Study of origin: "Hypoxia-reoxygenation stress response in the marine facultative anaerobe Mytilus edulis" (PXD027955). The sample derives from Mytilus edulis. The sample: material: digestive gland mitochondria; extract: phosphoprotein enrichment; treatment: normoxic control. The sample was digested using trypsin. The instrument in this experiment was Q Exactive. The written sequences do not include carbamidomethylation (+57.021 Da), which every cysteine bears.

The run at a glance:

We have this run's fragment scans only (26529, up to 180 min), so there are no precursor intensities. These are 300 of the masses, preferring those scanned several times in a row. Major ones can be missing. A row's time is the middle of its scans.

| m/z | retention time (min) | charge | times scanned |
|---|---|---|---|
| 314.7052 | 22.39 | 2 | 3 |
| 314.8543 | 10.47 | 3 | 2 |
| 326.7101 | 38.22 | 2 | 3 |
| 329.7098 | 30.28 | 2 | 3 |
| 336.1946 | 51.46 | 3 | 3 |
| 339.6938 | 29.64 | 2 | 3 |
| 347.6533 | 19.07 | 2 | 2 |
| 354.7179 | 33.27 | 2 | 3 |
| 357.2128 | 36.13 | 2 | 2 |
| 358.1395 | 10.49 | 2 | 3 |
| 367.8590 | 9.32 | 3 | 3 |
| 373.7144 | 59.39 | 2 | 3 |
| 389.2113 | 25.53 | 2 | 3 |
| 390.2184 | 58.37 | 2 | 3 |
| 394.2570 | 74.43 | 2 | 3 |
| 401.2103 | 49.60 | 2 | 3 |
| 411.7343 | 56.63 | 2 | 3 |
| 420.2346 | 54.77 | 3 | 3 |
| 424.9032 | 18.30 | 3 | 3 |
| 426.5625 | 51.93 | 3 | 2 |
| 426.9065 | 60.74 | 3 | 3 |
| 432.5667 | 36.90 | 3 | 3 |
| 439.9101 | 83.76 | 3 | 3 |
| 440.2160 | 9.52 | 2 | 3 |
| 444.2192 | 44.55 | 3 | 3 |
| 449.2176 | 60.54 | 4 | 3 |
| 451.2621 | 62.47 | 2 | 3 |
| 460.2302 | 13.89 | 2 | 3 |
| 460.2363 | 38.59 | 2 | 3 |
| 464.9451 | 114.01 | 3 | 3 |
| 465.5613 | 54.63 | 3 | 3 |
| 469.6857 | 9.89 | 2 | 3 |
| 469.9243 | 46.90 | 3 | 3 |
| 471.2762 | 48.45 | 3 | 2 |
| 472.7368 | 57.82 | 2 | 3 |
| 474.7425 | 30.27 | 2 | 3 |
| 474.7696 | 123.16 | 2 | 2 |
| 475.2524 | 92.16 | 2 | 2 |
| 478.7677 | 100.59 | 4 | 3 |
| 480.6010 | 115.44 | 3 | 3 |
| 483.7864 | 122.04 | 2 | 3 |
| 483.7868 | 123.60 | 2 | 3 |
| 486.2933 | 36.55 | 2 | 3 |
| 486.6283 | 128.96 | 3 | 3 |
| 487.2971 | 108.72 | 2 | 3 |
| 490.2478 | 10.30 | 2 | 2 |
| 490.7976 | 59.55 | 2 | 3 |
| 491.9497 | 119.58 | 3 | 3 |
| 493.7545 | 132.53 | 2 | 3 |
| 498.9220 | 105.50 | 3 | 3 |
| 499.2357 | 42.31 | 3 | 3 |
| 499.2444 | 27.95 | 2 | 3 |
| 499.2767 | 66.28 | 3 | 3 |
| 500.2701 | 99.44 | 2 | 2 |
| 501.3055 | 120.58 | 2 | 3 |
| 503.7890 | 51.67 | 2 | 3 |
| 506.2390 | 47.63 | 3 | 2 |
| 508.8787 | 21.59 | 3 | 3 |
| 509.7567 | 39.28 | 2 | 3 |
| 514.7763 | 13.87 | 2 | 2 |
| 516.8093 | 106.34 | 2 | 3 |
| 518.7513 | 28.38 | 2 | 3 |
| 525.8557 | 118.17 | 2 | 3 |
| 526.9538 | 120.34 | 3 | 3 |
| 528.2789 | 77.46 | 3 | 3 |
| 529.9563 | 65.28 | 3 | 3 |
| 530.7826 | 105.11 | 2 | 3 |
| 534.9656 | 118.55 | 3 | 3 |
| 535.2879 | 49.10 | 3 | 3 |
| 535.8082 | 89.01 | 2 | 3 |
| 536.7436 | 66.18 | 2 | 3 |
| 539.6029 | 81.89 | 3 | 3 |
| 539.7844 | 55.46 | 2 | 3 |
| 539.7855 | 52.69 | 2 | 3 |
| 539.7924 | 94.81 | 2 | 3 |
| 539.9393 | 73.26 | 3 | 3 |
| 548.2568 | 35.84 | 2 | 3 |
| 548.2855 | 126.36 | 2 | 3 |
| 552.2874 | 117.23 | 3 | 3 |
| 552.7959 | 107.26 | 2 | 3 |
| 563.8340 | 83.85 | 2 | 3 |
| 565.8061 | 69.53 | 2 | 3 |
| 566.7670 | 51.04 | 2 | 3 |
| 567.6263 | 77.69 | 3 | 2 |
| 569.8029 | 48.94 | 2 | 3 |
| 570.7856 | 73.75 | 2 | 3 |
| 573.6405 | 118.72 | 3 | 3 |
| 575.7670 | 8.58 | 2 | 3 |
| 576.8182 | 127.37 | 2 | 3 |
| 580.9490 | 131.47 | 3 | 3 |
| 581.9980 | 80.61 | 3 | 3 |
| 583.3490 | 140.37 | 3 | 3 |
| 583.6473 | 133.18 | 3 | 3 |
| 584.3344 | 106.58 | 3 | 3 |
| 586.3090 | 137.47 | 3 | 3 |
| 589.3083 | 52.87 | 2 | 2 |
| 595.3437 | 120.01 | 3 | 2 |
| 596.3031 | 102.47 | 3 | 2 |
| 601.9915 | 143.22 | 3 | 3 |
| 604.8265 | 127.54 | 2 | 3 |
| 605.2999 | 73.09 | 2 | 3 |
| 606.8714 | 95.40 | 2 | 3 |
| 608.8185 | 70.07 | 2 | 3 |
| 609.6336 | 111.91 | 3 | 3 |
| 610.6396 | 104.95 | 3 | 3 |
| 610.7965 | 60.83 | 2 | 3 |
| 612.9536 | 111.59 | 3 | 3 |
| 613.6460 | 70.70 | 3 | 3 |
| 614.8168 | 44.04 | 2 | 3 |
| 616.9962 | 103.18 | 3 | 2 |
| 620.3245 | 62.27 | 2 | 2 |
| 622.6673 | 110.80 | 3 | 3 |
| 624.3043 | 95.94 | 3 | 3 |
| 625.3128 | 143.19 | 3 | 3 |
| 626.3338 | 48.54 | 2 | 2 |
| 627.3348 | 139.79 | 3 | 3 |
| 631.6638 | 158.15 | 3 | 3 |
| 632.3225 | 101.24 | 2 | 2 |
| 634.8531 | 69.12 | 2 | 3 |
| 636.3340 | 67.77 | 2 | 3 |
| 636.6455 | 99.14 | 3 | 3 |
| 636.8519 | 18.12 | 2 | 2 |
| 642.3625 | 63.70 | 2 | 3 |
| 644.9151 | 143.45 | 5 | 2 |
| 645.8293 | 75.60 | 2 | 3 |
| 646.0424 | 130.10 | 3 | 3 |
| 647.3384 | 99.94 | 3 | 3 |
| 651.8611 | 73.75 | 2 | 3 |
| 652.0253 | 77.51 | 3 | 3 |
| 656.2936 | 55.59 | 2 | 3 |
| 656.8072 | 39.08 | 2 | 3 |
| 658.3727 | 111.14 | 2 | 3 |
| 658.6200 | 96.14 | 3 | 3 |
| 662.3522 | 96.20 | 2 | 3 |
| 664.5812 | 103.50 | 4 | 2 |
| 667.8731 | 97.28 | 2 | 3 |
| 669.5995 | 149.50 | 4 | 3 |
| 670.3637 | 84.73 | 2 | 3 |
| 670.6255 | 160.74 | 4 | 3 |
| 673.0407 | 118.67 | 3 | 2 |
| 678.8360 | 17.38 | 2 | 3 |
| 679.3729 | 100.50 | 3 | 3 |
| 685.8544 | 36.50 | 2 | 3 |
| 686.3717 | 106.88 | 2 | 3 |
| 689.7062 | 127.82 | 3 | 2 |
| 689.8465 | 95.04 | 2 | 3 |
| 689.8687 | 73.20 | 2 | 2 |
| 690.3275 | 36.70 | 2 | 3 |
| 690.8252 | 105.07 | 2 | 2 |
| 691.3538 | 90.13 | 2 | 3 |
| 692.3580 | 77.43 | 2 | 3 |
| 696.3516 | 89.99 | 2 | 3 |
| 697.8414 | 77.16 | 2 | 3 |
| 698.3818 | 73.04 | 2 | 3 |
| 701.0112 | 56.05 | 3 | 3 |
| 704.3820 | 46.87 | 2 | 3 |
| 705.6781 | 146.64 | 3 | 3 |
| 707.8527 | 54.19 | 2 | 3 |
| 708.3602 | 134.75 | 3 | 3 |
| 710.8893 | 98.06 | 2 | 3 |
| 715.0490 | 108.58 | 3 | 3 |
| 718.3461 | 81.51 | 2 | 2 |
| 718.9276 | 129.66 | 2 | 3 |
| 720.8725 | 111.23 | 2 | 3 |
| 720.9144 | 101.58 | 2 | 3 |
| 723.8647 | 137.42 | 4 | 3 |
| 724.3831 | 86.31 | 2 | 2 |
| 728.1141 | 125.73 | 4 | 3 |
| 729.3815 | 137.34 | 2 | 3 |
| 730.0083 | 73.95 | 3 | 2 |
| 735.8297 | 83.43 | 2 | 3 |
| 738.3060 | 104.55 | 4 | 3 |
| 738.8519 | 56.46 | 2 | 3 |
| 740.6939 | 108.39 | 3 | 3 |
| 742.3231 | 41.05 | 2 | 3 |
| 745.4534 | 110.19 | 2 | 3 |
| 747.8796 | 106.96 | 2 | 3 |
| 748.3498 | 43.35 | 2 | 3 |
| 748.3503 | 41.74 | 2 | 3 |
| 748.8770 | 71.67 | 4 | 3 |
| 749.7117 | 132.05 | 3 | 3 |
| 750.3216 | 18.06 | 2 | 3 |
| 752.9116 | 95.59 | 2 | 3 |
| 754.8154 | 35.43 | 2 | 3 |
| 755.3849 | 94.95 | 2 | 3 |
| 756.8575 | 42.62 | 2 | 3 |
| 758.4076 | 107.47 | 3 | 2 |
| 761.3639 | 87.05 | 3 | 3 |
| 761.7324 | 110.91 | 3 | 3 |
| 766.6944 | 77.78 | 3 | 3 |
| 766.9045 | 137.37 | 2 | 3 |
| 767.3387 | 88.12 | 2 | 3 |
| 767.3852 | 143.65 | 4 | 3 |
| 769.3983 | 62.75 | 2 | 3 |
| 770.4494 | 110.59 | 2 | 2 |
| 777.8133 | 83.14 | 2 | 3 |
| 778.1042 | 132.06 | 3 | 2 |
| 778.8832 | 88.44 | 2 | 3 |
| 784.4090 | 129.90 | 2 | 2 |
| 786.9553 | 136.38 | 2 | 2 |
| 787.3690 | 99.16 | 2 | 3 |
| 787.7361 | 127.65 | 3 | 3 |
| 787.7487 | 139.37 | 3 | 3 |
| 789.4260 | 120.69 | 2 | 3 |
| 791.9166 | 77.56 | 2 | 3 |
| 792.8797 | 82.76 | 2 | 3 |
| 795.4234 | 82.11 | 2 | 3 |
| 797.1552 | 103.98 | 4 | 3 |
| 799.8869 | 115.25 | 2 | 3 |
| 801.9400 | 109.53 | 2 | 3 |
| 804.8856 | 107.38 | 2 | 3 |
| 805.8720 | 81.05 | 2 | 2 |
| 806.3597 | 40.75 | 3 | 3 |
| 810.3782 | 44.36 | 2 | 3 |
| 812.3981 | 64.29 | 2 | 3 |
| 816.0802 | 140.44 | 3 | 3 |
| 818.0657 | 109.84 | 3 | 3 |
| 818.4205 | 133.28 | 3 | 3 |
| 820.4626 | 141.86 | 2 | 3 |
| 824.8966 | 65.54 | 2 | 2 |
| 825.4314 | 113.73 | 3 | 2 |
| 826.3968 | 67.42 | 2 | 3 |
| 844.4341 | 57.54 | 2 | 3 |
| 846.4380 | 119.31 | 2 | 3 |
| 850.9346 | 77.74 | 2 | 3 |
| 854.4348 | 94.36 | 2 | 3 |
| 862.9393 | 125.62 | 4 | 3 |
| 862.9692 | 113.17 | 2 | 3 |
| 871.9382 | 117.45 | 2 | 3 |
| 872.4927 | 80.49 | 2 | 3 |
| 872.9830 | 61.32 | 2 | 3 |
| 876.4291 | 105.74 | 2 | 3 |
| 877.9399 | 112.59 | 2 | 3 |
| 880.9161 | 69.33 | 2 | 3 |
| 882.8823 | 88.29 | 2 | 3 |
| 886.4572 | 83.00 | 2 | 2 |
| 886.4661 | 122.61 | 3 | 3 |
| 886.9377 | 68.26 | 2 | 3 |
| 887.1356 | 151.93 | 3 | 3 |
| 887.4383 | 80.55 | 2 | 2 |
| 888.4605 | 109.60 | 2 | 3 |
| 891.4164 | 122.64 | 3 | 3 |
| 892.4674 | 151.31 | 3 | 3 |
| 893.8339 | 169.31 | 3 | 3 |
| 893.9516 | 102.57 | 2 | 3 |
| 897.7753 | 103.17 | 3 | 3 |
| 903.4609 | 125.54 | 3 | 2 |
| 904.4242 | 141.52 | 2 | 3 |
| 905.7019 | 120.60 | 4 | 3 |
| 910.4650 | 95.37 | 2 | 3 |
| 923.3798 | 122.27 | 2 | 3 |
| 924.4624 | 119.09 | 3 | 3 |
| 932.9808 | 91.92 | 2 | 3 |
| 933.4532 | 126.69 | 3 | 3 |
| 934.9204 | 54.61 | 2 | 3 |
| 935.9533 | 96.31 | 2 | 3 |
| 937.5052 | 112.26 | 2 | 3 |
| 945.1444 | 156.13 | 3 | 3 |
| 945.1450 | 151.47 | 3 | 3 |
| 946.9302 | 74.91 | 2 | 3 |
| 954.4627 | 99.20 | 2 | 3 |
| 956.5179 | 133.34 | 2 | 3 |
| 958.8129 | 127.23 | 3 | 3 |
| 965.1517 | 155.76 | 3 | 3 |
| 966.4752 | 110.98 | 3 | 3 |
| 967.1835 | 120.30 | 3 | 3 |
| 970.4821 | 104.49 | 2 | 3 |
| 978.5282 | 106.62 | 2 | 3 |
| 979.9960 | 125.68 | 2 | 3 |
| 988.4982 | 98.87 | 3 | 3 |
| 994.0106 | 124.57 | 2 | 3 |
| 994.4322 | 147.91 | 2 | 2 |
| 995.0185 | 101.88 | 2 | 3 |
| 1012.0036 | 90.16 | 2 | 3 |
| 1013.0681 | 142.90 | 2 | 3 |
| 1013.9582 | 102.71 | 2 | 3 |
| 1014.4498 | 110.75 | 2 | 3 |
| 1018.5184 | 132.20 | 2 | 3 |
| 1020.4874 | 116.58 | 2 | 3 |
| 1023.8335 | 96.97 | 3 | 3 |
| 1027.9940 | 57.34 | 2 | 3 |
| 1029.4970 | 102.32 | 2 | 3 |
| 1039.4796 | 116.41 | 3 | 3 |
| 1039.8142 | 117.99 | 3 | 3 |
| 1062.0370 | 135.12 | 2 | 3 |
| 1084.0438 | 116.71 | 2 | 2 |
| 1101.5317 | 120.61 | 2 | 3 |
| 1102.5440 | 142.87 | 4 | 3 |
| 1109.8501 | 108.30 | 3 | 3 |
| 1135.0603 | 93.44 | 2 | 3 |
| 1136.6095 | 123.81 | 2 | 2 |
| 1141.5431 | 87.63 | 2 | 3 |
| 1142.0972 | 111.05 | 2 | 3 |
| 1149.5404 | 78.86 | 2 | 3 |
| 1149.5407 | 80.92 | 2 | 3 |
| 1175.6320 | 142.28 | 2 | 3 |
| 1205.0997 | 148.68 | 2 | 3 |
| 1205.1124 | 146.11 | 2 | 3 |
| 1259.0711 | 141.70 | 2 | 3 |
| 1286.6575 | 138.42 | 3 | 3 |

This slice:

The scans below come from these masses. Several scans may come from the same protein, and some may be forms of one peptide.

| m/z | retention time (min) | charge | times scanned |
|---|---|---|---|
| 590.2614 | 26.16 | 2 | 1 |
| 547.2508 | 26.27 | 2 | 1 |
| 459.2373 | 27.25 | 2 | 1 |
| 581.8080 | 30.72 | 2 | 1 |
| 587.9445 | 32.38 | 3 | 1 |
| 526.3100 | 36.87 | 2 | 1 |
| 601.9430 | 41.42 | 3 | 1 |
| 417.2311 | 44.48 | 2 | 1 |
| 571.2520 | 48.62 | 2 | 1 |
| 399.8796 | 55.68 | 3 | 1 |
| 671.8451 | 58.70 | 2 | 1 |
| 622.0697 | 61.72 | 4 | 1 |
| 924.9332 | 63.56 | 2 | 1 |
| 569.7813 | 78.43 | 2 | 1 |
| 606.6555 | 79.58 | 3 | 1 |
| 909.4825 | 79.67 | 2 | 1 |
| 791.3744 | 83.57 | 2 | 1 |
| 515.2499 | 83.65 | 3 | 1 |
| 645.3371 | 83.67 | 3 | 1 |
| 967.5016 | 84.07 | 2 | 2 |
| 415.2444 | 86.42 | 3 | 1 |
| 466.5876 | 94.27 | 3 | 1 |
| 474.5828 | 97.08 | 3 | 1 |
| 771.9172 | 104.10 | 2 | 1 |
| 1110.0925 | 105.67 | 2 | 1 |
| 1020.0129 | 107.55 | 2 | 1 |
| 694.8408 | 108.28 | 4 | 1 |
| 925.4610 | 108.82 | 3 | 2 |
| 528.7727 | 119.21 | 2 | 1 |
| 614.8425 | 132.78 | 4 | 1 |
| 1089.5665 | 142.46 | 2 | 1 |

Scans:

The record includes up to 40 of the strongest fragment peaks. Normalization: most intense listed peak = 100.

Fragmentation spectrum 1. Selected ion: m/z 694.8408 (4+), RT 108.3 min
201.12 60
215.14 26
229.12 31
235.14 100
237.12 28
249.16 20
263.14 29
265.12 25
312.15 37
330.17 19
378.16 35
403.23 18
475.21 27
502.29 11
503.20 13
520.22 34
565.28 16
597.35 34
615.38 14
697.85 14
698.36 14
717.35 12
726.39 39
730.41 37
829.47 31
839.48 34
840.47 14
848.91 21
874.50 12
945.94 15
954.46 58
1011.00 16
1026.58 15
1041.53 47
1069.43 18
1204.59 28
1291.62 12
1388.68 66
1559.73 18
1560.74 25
Peptide: YVEN(+0.98)EDYAGIIIPPAPPKPDFDASR selected as M+1 (confidence 0.30)
Explained peaks: 565.28 y10^2, 697.85 y13^2, 263.14 b2, 235.14 a2, 698.36 y13^2 iso1

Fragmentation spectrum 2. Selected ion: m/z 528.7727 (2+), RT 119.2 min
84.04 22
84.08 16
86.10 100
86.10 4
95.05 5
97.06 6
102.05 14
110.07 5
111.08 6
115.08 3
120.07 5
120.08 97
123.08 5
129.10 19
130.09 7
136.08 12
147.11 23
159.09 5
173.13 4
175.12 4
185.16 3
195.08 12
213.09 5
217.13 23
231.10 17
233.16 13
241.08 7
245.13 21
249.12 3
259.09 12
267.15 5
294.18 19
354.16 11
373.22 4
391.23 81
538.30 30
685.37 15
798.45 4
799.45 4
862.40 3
Peptide: EELFFPFK (confidence 0.99)
Explained peaks: 147.11 y1, 294.18 y2, 391.23 y3, 538.30 y4, 685.37 y5, 798.45 y6, 259.09 b2, 129.10 y1-H2O, 130.09 y1-NH3, 373.22 y3-H2O, 241.08 b2-H2O, 354.16 b3-H2O, 102.05 a1, 231.10 a2, 217.13 FP-CO internal, 245.13 FP internal, 84.04 E-H2O immonium, 84.08 K-NH3 immonium, 86.10 L/I immonium, 120.08 F immonium

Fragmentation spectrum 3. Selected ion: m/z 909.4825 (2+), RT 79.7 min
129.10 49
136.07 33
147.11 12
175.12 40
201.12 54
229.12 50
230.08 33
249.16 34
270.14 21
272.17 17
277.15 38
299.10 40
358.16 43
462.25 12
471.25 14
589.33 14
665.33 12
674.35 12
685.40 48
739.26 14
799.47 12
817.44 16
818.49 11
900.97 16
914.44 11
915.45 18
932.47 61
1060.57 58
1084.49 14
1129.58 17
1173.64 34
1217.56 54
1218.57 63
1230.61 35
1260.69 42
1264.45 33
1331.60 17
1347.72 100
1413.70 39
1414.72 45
Peptide: DLEISSLKDEVANTKR (confidence 0.99)
Explained peaks: 175.12 y1, 589.33 y5, 817.44 y7, 932.47 y8, 1060.57 y9, 1173.64 y10, 1260.69 y11, 1347.72 y12, 229.12 b2, 358.16 b3, 471.25 b4, 1414.72 b13, 915.45 y8-NH3, 201.12 a2, 900.97 prec-NH3^2

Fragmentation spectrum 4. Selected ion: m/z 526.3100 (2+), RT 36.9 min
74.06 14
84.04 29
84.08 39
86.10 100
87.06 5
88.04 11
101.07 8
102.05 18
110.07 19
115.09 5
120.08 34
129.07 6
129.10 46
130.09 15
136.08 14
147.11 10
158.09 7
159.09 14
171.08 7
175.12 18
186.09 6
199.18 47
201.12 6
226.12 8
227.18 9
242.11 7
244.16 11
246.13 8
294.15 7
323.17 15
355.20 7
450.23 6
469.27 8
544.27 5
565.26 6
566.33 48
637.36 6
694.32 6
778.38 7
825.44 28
Peptide: LISTAPPQPK (confidence 0.99)
Explained peaks: 147.11 y1, 244.16 y2, 469.27 y4, 566.33 y5, 637.36 y6, 825.44 y8, 227.18 b2, 129.10 y1-H2O, 130.09 y1-NH3, 355.20 y3-NH3, 199.18 a2, 201.12 IS internal, 226.12 PQ internal, 323.17 PPQ internal, 74.06 T immonium, 84.04 Q-NH3 immonium, 84.08 K-NH3 immonium, 86.10 L/I immonium, 101.07 Q immonium

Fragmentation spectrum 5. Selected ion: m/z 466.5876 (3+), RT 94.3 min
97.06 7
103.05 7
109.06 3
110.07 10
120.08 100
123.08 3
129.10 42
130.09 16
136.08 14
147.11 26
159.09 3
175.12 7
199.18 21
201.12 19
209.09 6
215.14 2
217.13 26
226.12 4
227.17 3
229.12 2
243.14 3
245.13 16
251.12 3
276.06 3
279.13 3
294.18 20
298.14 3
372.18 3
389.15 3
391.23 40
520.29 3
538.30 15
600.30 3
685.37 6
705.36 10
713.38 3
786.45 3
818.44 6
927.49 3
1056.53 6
Relative to scan 2, this peptide measures about 341.21 Da heavier. Recurring here: scan 2's y1, y2, y3, y4 and y5. Moved by the same mass: scan 2's b2 to 600.30 (b5 here).
Peptide: VNKEELFFPFK (confidence 0.99)
Explained peaks: 147.11 y1, 294.18 y2, 391.23 y3, 538.30 y4, 685.37 y5, 927.49 y7, 1056.53 y8, 600.30 b5, 713.38 b6, 129.10 y1-H2O, 130.09 y1-NH3, 520.29 y4-H2O, 217.13 FP-CO internal, 243.14 NK internal, 245.13 FP internal, 372.18 EEL internal, 120.08 F immonium

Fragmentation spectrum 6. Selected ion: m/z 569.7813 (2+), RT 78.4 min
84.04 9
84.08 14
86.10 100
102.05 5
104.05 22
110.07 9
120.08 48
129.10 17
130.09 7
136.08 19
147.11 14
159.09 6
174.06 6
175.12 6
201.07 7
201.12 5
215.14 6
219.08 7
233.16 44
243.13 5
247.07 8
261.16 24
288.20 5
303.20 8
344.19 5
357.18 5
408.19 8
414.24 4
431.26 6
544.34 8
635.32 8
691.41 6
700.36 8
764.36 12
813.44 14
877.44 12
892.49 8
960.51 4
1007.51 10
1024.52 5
Peptide: MDSNFLQGVK (confidence 0.99)
Explained peaks: 147.11 y1, 303.20 y3, 431.26 y4, 544.34 y5, 691.41 y6, 892.49 y8, 1007.51 y9, 247.07 b2, 129.10 y1-H2O, 130.09 y1-NH3, 414.24 y4-NH3, 219.08 a2, 233.16 FL-CO internal, 261.16 FL internal, 84.04 Q-NH3 immonium, 84.08 K-NH3 immonium, 86.10 L/I immonium, 104.05 M immonium, 120.08 F immonium

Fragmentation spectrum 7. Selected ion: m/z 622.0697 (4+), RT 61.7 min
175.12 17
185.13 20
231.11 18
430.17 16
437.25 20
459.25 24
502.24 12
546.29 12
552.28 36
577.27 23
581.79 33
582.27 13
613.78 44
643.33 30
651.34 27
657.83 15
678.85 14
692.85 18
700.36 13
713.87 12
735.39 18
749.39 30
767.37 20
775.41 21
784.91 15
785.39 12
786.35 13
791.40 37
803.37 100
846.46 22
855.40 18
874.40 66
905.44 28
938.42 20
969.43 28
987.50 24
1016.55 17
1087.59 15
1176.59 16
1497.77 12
Peptide: LAGIVRPHDLQCHLAPEGQNMK selected as M+1 (confidence 0.60)
Explained peaks: 577.27 y5, 803.37 y7, 874.40 y8, 987.50 y9, 185.13 b2, 1497.77 b13, 749.39 b13^2, 502.24 y4-H2O

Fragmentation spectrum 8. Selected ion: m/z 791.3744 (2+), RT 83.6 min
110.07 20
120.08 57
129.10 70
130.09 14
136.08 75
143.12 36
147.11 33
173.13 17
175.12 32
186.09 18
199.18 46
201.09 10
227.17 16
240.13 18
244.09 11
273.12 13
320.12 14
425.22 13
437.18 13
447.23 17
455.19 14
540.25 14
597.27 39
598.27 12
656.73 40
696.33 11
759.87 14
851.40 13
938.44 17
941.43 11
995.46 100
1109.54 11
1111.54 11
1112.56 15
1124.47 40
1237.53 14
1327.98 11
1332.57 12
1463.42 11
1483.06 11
Peptide: EAANSLGGGQVGDFMK selected as M+1 (confidence 0.99)
Explained peaks: 147.11 y1, 425.22 y3, 540.25 y4, 597.27 y5, 696.33 y6, 938.44 y9, 995.46 y10, 201.09 b2, 129.10 y1-H2O, 130.09 y1-NH3, 455.19 b5-H2O, 273.12 ANS internal, 320.12 GDF internal, 120.08 F immonium

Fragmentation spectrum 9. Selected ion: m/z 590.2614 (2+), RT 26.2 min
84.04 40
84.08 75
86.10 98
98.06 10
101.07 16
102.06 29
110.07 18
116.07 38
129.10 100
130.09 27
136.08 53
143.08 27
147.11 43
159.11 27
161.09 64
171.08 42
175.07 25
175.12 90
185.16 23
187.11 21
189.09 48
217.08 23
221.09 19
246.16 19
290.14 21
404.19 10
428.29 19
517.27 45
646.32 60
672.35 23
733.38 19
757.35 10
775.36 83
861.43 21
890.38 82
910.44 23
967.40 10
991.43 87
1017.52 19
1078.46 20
Peptide: TSTDEENLDR (confidence 0.99)
Explained peaks: 175.12 y1, 290.14 y2, 517.27 y4, 646.32 y5, 775.36 y6, 991.43 y8, 1078.46 y9, 189.09 b2, 890.38 b8, 757.35 y6-H2O, 171.08 b2-H2O, 161.09 a2, 217.08 TD internal, 84.04 E-H2O immonium, 86.10 L/I immonium, 102.06 E immonium

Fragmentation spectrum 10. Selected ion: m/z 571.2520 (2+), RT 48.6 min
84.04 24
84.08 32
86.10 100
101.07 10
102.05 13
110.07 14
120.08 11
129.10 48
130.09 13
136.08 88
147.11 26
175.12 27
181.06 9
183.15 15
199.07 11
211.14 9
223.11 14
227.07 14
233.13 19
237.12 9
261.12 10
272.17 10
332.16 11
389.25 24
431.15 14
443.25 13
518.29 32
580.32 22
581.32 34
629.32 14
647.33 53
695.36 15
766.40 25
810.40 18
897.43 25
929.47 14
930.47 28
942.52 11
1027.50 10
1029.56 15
Peptide: EDSYEETIR (confidence 0.99)
Explained peaks: 175.12 y1, 389.25 y3, 518.29 y4, 647.33 y5, 810.40 y6, 897.43 y7, 629.32 y5-H2O, 227.07 b2-H2O, 102.05 a1, 84.04 E-H2O immonium, 86.10 L/I immonium, 136.08 Y immonium

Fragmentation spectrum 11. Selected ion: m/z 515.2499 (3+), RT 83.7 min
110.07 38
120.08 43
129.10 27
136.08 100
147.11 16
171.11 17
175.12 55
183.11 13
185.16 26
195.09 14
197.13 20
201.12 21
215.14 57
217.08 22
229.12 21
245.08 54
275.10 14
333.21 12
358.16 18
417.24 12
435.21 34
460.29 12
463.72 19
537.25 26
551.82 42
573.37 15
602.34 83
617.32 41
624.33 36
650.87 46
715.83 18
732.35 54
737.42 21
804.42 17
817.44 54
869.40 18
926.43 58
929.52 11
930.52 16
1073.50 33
Peptide: IDELFGHN(+0.98)AELER (confidence 0.99)
Explained peaks: 175.12 y1, 417.24 y3, 617.32 y5, 732.35 y6, 869.40 y7, 435.21 y7^2, 926.43 y8, 463.72 y8^2, 1073.50 y9, 537.25 y9^2, 715.83 y12^2, 229.12 b2, 358.16 b3, 201.12 a2, 195.09 GH internal, 217.08 DE-CO internal, 245.08 DE internal, 110.07 H immonium, 120.08 F immonium

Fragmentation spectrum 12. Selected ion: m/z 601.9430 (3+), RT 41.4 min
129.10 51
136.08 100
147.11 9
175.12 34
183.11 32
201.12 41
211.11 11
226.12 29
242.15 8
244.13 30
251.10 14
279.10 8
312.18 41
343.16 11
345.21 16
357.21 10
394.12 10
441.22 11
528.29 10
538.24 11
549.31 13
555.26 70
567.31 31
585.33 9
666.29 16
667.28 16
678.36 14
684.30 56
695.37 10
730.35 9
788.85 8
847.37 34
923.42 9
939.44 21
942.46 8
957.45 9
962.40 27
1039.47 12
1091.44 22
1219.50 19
Peptide: EVDKIQEDYENEHR (confidence 0.99)
Explained peaks: 175.12 y1, 312.18 y2, 441.22 y3, 555.26 y4, 684.30 y5, 847.37 y6, 962.40 y7, 1091.44 y8, 1219.50 y9, 585.33 b5, 957.45 b8, 538.24 y4-NH3, 666.29 y5-H2O, 667.28 y5-NH3, 211.11 b2-H2O, 567.31 b5-H2O, 695.37 b6-H2O, 939.44 b8-H2O, 201.12 a2, 242.15 IQ internal, 244.13 DK internal, 251.10 DY-CO internal, 279.10 DY internal, 357.21 DKI internal, 136.08 Y immonium

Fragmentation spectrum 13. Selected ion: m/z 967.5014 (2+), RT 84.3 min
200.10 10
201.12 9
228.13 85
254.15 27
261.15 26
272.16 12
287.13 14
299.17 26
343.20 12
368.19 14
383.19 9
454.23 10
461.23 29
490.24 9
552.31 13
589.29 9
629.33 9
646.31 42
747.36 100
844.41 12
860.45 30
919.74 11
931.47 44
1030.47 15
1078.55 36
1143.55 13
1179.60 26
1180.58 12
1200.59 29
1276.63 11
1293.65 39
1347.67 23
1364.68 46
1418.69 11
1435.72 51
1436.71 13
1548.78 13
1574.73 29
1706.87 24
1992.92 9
Peptide: VQASLAANTFAITGQAENK (confidence 0.99)
Explained peaks: 261.15 y2, 461.23 y4, 589.29 y5, 646.31 y6, 747.36 y7, 860.45 y8, 931.47 y9, 1078.55 y10, 1179.60 y11, 1293.65 y12, 1364.68 y13, 1435.72 y14, 1548.78 y15, 1706.87 y17, 228.13 b2, 299.17 b3, 1276.63 y12-NH3, 1418.69 y14-NH3, 368.19 b4-H2O, 552.31 b6-H2O, 200.10 QA internal, 201.12 SL internal, 254.15 ASL-H2O internal, 272.16 ASL internal, 287.13 QAS internal, 343.20 ASLA internal

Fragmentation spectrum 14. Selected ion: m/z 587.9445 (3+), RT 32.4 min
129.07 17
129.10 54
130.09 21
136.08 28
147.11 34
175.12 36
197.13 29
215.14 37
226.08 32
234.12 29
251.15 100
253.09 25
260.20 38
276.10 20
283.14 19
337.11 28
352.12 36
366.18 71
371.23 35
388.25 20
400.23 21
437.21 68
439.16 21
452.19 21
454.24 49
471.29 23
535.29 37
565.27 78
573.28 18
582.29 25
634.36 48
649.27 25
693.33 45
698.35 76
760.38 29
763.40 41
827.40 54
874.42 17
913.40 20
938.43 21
Peptide: LHDAQQNQEYM(+15.99)QLK (confidence 0.99)
Explained peaks: 147.11 y1, 260.20 y2, 388.25 y3, 535.29 y4, 698.35 y5, 827.40 y6, 251.15 b2, 366.18 b3, 437.21 b4, 565.27 b5, 283.14 b5^2, 693.33 b6, 129.10 y1-H2O, 130.09 y1-NH3, 371.23 y3-NH3, 471.29 y4-CH4SO, 634.36 y5-CH4SO, 763.40 y6-CH4SO, 938.43 y7-NH3, 253.09 HD internal, 276.10 M(+15.99)Q internal, 439.16 YM(+15.99)Q internal, 452.19 HDAQ internal, 136.08 Y immonium

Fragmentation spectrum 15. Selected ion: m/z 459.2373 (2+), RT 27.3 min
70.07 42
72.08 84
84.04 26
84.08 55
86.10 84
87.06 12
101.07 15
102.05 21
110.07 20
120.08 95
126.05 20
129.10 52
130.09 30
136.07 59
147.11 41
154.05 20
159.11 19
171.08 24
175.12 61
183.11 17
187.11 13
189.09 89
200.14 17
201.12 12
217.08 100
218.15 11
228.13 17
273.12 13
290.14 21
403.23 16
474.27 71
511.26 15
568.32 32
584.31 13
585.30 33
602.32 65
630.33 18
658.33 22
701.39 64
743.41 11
Peptide: SEVQAIDR (confidence 0.99)
Explained peaks: 175.12 y1, 290.14 y2, 403.23 y3, 474.27 y4, 602.32 y5, 701.39 y6, 217.08 b2, 273.12 y2-NH3, 584.31 y5-H2O, 585.30 y5-NH3, 189.09 a2, 200.14 VQ-CO internal, 228.13 VQ internal, 72.08 V immonium, 84.04 E-H2O immonium, 86.10 L/I immonium, 101.07 Q immonium, 102.05 E immonium

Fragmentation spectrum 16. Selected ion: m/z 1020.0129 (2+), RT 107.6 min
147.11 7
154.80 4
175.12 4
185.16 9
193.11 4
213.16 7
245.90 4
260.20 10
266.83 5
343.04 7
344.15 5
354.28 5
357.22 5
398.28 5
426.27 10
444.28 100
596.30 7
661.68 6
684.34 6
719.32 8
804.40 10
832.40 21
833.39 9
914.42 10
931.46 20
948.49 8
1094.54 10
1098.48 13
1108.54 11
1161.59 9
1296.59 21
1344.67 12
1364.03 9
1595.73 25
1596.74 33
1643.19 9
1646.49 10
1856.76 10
Peptide: VLYFGDHVYSDLADPSLK (confidence 0.99)
Explained peaks: 147.11 y1, 260.20 y2, 444.28 y4, 1108.54 y10, 1344.67 y12, 213.16 b2, 832.40 b7, 931.46 b8, 1094.54 b9, 1296.59 b11, 1595.73 b14, 426.27 y4-H2O, 185.16 a2, 804.40 a7, 1596.74 b14 iso1

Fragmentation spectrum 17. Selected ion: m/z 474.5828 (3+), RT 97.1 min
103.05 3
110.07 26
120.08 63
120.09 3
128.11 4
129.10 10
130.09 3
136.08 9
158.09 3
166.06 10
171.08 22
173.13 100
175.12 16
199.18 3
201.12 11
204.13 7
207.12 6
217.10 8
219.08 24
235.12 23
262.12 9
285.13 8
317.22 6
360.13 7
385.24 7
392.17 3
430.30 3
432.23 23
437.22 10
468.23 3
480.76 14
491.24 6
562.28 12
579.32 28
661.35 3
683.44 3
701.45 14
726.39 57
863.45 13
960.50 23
Peptide: SLFNPHFGSIFR (confidence 0.99)
Explained peaks: 175.12 y1, 579.32 y5, 726.39 y6, 863.45 y7, 432.23 y7^2, 960.50 y8, 480.76 y8^2, 201.12 b2, 158.09 y1-NH3, 173.13 a2, 207.12 PH-CO internal, 235.12 PH internal, 262.12 FN internal, 285.13 HF internal, 110.07 H immonium, 120.08 F immonium

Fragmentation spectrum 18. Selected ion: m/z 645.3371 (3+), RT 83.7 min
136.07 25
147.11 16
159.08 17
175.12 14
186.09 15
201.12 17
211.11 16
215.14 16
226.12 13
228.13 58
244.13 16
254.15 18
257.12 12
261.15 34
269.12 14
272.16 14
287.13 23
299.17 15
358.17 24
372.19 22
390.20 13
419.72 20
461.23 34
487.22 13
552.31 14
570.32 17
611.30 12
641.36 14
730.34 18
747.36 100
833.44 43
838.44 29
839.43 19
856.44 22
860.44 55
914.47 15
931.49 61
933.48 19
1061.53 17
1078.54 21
Same neutral mass as scan 13, in a different charge state. The peaks in common include that scan's b2, b3, y2, y4, y7, y8, y9 and y10.
Peptide: VQASLAANTFAITGQAENK (confidence 0.99)
Explained peaks: 147.11 y1, 261.15 y2, 390.20 y3, 461.23 y4, 747.36 y7, 860.44 y8, 931.49 y9, 1078.54 y10, 228.13 b2, 299.17 b3, 570.32 b6, 641.36 b7, 856.44 b9, 244.13 y2-NH3, 372.19 y3-H2O, 730.34 y7-NH3, 1061.53 y10-NH3, 211.11 b2-NH3, 552.31 b6-H2O, 838.44 b9-H2O, 159.08 AS internal, 186.09 AN internal, 201.12 SL internal, 215.14 IT internal, 254.15 ASL-H2O internal, 257.12 AAN internal, 269.12 QAS-H2O internal, 272.16 ASL internal, 287.13 QAS internal, 358.17 AANT internal

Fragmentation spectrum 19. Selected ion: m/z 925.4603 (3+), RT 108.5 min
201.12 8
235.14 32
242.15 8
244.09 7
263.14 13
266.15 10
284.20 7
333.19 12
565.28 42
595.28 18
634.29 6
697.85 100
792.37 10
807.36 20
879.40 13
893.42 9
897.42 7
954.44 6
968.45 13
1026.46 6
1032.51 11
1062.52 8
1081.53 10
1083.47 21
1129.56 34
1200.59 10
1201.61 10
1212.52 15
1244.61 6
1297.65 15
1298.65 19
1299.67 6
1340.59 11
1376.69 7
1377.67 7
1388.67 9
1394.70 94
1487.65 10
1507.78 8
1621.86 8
Peptide: YVENEDYAGIIIPPAPPKPDFDASR (confidence 0.90)
Explained peaks: 333.19 y3, 595.28 y5, 807.36 y7, 1032.51 y9, 1129.56 y10, 565.28 y10^2, 1200.59 y11, 1297.65 y12, 1394.70 y13, 697.85 y13^2, 1507.78 y14, 263.14 b2, 1376.69 y13-H2O, 1377.67 y13-NH3, 1081.53 b20-H2O^2, 235.14 a2, 242.15 AGI internal, 244.09 EN internal, 266.15 PPA internal, 284.20 GII internal, 1298.65 y12 iso1

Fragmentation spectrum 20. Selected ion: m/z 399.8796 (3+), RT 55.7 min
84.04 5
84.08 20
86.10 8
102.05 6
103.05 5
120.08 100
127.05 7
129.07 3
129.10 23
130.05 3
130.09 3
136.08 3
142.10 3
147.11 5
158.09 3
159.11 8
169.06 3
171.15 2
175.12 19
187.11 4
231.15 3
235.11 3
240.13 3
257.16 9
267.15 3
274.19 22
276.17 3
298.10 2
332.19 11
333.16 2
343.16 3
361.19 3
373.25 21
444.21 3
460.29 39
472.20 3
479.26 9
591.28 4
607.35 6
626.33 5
Peptide: FKEGEFSVVR (confidence 0.99)
Explained peaks: 175.12 y1, 274.19 y2, 373.25 y3, 460.29 y4, 607.35 y5, 276.17 b2, 591.28 b5, 158.09 y1-NH3, 257.16 y2-NH3, 159.11 SV-CO internal, 187.11 SV internal, 235.11 FS internal, 444.21 KEGE internal, 84.04 E-H2O immonium, 84.08 K-NH3 immonium, 102.05 E immonium, 120.08 F immonium

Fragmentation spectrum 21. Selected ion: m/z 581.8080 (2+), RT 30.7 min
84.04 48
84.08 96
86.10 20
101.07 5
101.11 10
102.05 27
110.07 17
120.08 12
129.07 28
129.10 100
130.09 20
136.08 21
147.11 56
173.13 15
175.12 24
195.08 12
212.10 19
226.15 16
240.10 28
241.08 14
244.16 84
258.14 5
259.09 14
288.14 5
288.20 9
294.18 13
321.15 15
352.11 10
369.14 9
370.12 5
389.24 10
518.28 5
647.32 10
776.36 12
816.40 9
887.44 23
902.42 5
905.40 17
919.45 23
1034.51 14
Peptide: KFATEINDPK (confidence 0.99)
Explained peaks: 147.11 y1, 244.16 y2, 816.40 y7, 887.44 y8, 1034.51 y9, 919.45 b8, 129.10 y1-H2O, 130.09 y1-NH3, 226.15 y2-H2O, 902.42 b8-NH3, 101.11 a1, 84.04 E-H2O immonium, 84.08 K-NH3 immonium, 86.10 L/I immonium, 102.05 E immonium, 120.08 F immonium

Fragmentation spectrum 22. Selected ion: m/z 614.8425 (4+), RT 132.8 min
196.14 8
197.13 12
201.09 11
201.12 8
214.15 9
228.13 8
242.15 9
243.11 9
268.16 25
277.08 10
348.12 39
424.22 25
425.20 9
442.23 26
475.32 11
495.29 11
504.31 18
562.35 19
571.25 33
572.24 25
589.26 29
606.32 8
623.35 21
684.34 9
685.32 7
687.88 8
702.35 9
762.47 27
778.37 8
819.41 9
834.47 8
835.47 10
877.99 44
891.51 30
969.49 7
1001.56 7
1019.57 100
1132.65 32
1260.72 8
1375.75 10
Peptide: QIAEM(+15.99)LPGILNQLGAESLSSLKK (confidence 0.99)
Explained peaks: 475.32 y4, 562.35 y5, 762.47 y7, 891.51 y8, 1019.57 y10, 1132.65 y11, 1260.72 y12, 687.88 y13^2, 877.99 y17^2, 242.15 b2, 442.23 b4, 589.26 b5, 702.35 b6, 969.49 b9, 1001.56 y10-H2O, 424.22 b4-H2O, 425.20 b4-NH3, 571.25 b5-H2O, 572.24 b5-NH3, 684.34 b6-H2O, 685.32 b6-NH3, 214.15 a2, 201.09 AE internal, 201.12 SL internal, 228.13 LN internal, 243.11 NQ internal, 268.16 LPG internal, 277.08 EM(+15.99) internal, 348.12 AEM(+15.99) internal, 495.29 PGILN internal, 623.35 PGILNQ internal

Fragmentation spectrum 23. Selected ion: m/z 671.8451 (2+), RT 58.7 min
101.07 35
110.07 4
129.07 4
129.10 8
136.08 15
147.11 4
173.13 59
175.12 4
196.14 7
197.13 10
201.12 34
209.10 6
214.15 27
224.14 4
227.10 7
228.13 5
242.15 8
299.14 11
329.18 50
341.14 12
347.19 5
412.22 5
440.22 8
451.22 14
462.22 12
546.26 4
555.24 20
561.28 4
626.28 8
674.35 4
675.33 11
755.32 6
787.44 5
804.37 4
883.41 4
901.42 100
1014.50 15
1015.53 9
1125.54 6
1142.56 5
Peptide: TVQIPENVDAEK (confidence 0.99)
Explained peaks: 147.11 y1, 347.19 y3, 462.22 y4, 561.28 y5, 675.33 y6, 804.37 y7, 901.42 y8, 451.22 y8^2, 1014.50 y9, 1142.56 y10, 201.12 b2, 329.18 b3, 129.10 y1-H2O, 883.41 y8-H2O, 1125.54 y10-NH3, 173.13 a2, 214.15 QI-CO internal, 227.10 PE internal, 228.13 VQ internal, 242.15 QI internal, 341.14 PEN internal, 555.24 PENVD internal, 626.28 PENVDA internal, 101.07 Q immonium

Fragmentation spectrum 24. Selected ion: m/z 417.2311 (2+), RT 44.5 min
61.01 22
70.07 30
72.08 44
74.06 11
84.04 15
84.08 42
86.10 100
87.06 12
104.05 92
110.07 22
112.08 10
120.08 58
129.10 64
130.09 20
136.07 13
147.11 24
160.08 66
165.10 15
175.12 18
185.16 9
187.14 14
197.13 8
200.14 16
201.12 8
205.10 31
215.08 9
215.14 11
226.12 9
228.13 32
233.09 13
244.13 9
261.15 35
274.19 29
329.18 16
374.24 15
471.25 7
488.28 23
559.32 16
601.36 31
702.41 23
Peptide: MTLNINK (confidence 0.99)
Explained peaks: 147.11 y1, 261.15 y2, 374.24 y3, 488.28 y4, 601.36 y5, 702.41 y6, 233.09 b2, 129.10 y1-H2O, 130.09 y1-NH3, 244.13 y2-NH3, 471.25 y4-NH3, 215.08 b2-H2O, 205.10 a2, 187.14 TL-CO internal, 197.13 TL-H2O internal, 200.14 LN-CO internal, 215.14 TL internal, 228.13 LN internal, 329.18 TLN internal, 74.06 T immonium, 84.08 K-NH3 immonium, 86.10 L/I immonium, 87.06 N immonium, 104.05 M immonium

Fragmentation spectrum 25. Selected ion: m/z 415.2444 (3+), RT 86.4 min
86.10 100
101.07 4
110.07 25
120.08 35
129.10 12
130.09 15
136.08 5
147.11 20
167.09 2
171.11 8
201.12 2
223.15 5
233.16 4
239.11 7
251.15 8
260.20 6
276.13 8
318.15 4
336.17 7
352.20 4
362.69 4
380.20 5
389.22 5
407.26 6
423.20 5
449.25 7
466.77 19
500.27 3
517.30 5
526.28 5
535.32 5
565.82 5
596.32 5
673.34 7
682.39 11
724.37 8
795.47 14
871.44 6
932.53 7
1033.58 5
Peptide: IPTHLFQFIK (confidence 0.98)
Explained peaks: 147.11 y1, 260.20 y2, 407.26 y3, 535.32 y4, 682.39 y5, 795.47 y6, 932.53 y7, 466.77 y7^2, 1033.58 y8, 565.82 y9^2, 449.25 b4, 129.10 y1-H2O, 130.09 y1-NH3, 223.15 HL-CO internal, 239.11 TH internal, 251.15 HL internal, 276.13 FQ internal, 318.15 PTH-H2O internal, 336.17 PTH internal, 352.20 THL internal, 389.22 LFQ internal, 423.20 FQF internal, 526.28 HLFQ internal, 596.32 PTHLF internal, 724.37 PTHLFQ internal, 86.10 L/I immonium, 101.07 Q immonium, 110.07 H immonium, 120.08 F immonium

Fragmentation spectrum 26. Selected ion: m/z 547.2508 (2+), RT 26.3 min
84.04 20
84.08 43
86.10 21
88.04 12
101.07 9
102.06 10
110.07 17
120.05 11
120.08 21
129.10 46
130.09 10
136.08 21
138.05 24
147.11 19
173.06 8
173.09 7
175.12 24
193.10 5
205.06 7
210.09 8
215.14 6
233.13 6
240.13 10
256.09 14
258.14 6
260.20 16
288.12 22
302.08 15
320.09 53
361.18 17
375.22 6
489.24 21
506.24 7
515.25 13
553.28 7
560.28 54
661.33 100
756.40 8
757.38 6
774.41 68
Peptide: GDM(+15.99)LTAQGER (confidence 0.65) or DGM(+15.99)LTAQGER (confidence 0.25)
More than one peptide fits the precursor and some of the fragments.
Explained peaks for the first candidate: 175.12 y1, 361.18 y3, 489.24 y4, 560.28 y5, 661.33 y6, 774.41 y7, 173.06 b2, 320.09 b3, 756.40 y7-H2O, 757.38 y7-NH3, 256.09 b3-CH4SO, 302.08 b3-H2O, 515.25 prec-CH4SO^2, 173.09 TA internal, 215.14 LT internal, 84.04 E-H2O immonium, 86.10 L/I immonium, 88.04 D immonium, 101.07 Q immonium, 102.06 E immonium

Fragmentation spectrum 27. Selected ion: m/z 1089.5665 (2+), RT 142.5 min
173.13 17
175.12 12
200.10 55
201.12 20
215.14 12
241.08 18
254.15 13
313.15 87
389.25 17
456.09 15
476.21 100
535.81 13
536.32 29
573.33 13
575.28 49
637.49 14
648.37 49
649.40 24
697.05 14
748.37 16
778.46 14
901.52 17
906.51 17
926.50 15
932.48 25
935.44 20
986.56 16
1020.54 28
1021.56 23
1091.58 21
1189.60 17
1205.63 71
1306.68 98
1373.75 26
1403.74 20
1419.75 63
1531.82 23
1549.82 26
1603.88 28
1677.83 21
Peptide: VASLEEELTNANQELFTLR selected as M+1 (confidence 0.99)
Explained peaks: 175.12 y1, 389.25 y3, 536.32 y4, 649.40 y5, 778.46 y6, 906.51 y7, 1020.54 y8, 1091.58 y9, 1205.63 y10, 1306.68 y11, 1419.75 y12, 1677.83 y14

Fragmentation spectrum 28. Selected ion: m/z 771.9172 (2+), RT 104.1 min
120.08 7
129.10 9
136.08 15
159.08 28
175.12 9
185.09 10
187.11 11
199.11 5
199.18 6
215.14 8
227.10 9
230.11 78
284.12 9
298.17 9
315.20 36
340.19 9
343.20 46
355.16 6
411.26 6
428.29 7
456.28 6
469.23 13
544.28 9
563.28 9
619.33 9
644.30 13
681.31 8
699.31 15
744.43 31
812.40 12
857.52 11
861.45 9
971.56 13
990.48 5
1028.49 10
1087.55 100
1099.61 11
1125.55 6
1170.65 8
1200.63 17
Peptide: TGAIIPELETEIEK (confidence 0.99)
Explained peaks: 619.33 y5, 861.45 y7, 1087.55 y9, 544.28 y9^2, 1200.63 y10, 159.08 b2, 230.11 b3, 343.20 b4, 456.28 b5, 129.10 y1-H2O, 315.20 a4, 428.29 a5, 199.11 PE-CO internal, 227.10 PE internal, 340.19 IPE internal, 469.23 PELE internal, 699.31 PELETE internal

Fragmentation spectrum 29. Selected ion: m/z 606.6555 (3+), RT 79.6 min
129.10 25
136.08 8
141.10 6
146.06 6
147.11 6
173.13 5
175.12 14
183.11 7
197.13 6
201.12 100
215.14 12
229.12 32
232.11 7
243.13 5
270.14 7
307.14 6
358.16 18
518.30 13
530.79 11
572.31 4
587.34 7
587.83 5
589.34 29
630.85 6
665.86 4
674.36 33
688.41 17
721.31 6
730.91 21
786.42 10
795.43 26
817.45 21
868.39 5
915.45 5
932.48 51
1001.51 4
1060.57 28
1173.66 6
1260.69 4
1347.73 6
The same neutral mass as scan 3, at another charge and at about the same time. Shared peaks include scan 3's y1, y5, y7, y8, y9, y10, y11 and y12.
Peptide: DLEISSLKDEVANTKR (confidence 0.99)
Explained peaks: 175.12 y1, 518.30 y4, 589.34 y5, 688.41 y6, 817.45 y7, 932.48 y8, 1060.57 y9, 530.79 y9^2, 1173.66 y10, 587.34 y10^2, 1260.69 y11, 630.85 y11^2, 1347.73 y12, 674.36 y12^2, 730.91 y13^2, 795.43 y14^2, 229.12 b2, 358.16 b3, 1001.51 b9, 572.31 y5-NH3, 915.45 y8-NH3, 665.86 y12-NH3^2, 786.42 y14-H2O^2, 201.12 a2, 215.14 LE-CO internal, 243.13 LE internal

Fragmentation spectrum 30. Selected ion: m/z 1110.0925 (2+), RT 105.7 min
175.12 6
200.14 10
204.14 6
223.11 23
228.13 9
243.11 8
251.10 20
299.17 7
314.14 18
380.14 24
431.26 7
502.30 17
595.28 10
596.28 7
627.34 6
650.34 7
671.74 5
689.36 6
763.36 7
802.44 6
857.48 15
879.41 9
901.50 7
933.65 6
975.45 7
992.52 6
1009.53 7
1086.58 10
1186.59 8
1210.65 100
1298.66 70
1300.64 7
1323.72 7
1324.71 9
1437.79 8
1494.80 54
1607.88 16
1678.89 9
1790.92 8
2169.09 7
Peptide: NLANQAIGNLPNAANQLAGNIK (confidence 0.90)
Explained peaks: 431.26 y4, 502.30 y5, 857.48 y8, 1210.65 y12, 1323.72 y13, 1437.79 y14, 1494.80 y15, 1607.88 y16, 228.13 b2, 299.17 b3, 1009.53 b10, 595.28 b6-NH3, 992.52 b10-NH3, 200.14 a2, 243.11 NQ internal, 314.14 ANQ internal, 596.28 PNAANQ internal, 1324.71 y13 iso1

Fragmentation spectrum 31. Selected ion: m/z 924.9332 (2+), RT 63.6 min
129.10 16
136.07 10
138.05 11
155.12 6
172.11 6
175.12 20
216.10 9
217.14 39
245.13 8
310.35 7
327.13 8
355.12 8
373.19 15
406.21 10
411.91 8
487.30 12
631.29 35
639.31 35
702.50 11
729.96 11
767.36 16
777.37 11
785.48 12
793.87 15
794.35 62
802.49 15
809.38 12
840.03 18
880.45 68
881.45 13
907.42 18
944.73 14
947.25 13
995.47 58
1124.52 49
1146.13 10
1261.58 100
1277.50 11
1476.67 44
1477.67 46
Peptide: MIQSQHEDLQSEFTR (confidence 0.99)
Explained peaks: 175.12 y1, 639.31 y5, 767.36 y6, 880.45 y7, 995.47 y8, 1124.52 y9, 1261.58 y10, 631.29 y10^2, 1476.67 y12, 245.13 b2, 373.19 b3, 406.21 y3-NH3, 793.87 y13-H2O^2, 794.35 y13-NH3^2, 217.14 a2, 216.10 QS internal, 1477.67 y12 iso1

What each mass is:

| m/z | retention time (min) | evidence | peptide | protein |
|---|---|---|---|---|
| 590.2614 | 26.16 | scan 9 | TSTDEENLDR | Tropomyosin (A0A8S3V3P1) |
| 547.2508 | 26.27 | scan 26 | GDM(+15.99)LTAQGER (uncertain) | - |
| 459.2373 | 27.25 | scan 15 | SEVQAIDR | TROVE2 (A0A8S3T2S9) |
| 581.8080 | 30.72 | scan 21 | KFATEINDPK | Integrin beta (A0A8S3UF43) |
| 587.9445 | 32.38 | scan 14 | LHDAQQNQEYM(+15.99)QLK | GOLIM4 (A0A8S3RGA0) |
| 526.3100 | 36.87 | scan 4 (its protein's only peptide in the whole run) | LISTAPPQPK | Transmembrane protein 245 (A0A8S3PQG3) (rests on one peptide) |
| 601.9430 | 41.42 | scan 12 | EVDKIQEDYENEHR | Tropomyosin (A0A8S3V3P1) |
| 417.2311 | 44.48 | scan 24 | MTLNINK | Integrin beta (A0A8S3UF43) |
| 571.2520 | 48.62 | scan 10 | EDSYEETIR | Tropomyosin (A0A8S3V3P1) |
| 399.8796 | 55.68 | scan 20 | FKEGEFSVVR | SNX5_6_32 (A0A8S3TJB8) |
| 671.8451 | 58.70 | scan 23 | TVQIPENVDAEK | SHSP domain-containing protein (A0A8S3R846) |
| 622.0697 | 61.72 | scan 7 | LAGIVRPHDLQCHLAPEGQNMK selected as M+1 (uncertain) | Integrin beta (A0A8S3UF43), if the peptide is right |
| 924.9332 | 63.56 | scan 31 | MIQSQHEDLQSEFTR | GOLIM4 (A0A8S3RGA0) |
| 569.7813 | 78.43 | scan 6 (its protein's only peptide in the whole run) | MDSNFLQGVK | MYOF (A0A8S3RGF7) (rests on one peptide) |
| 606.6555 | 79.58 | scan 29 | DLEISSLKDEVANTKR | GOLIM4 (A0A8S3RGA0) |
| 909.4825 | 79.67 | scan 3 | DLEISSLKDEVANTKR | GOLIM4 (A0A8S3RGA0) |
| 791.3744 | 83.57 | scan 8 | EAANSLGGGQVGDFMK selected as M+1 | GOLIM4 (A0A8S3RGA0) |
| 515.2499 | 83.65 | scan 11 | IDELFGHN(+0.98)AELER | Small ribosomal subunit protein uS15m (A0A8S3S193) |
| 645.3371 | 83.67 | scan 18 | VQASLAANTFAITGQAENK | Transcription factor BTF3 (A0A8S3Q9C1) |
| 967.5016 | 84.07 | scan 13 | VQASLAANTFAITGQAENK | Transcription factor BTF3 (A0A8S3Q9C1) |
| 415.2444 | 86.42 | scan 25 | IPTHLFQFIK | TROVE2 (A0A8S3T2S9) |
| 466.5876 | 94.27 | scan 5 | VNKEELFFPFK | Small ribosomal subunit protein uS15m (A0A8S3S193) |
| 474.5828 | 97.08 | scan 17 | SLFNPHFGSIFR | 5'-nucleotidase domain-containing protein 3,5'-nucleotidase domain-containing protein 2 (A0A8S3TFP5) |
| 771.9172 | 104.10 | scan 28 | TGAIIPELETEIEK | 5'-nucleotidase domain-containing protein 3,5'-nucleotidase domain-containing protein 2 (A0A8S3TFP5) |
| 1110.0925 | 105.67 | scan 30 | NLANQAIGNLPNAANQLAGNIK | GOLIM4 (A0A8S3RGA0) |
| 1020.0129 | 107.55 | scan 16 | VLYFGDHVYSDLADPSLK | 5'-nucleotidase domain-containing protein 3,5'-nucleotidase domain-containing protein 2 (A0A8S3TFP5) |
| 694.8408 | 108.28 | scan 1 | YVEN(+0.98)EDYAGIIIPPAPPKPDFDASR selected as M+1 (only a guess) | SNX5_6_32 (A0A8S3TJB8), if the peptide is right |
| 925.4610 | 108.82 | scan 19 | YVENEDYAGIIIPPAPPKPDFDASR | SNX5_6_32 (A0A8S3TJB8) |
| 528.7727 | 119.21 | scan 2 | EELFFPFK | Small ribosomal subunit protein uS15m (A0A8S3S193) |
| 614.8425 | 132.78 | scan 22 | QIAEM(+15.99)LPGILNQLGAESLSSLKK | Transcription factor BTF3 (A0A8S3Q9C1) |
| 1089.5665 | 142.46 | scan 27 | VASLEEELTNANQELFTLR selected as M+1 | Liprin-alpha-3,Liprin-alpha-1,Kazrin,Liprin-alpha -2,Liprin-alpha,Liprin-alpha-4 (A0A8S3UUT9) |

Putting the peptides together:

- Scans 2, 5 and 11: 3 peptides of Small ribosomal subunit protein uS15m (MEDL_26192, A0A8S3S193). These scans cover residues 90-100 and 138-150 of its 323 residues.
- Scans 3, 8, 14, 29, 30 and 31: 5 peptides of GOLIM4 (MEDL_21314, A0A8S3RGA0). These scans cover residues 90-104, 118-131, 135-150 and 262-299 of its 553 residues.
- Scans 9, 10 and 12: 3 peptides of Tropomyosin (MEDL_61074, A0A8S3V3P1). These scans cover residues 101-110, 228-236 and 262-275 of its 294 residues.
- Scans 13, 18 and 22: 2 peptides of Transcription factor BTF3 (MEDL_8644, A0A8S3Q9C1). These scans cover residues 98-139 of its 179 residues.
- Scans 15 and 25: 2 peptides of TROVE2 (MEDL_38754, A0A8S3T2S9). These scans cover residues 59-66 and 124-133 of its 579 residues.
- Scans 16, 17 and 28: 3 peptides of 5'-nucleotidase domain-containing protein 3,5'-nucleotidase domain-containing protein 2 (MEDL_45069, A0A8S3TFP5). These scans cover residues 366-383, 388-401 and 452-463 of its 515 residues.
- Scans 19 and 20: 2 peptides of SNX5_6_32 (MEDL_42952, A0A8S3TJB8). These scans cover residues 327-336 and 348-372 of its 674 residues. Scan 1 may belong here too.
- Scans 21 and 24: 2 peptides of Integrin beta (MEDL_52080, A0A8S3UF43). These scans cover residues 162-168 and 491-500 of its 543 residues. Scan 7 may belong here too.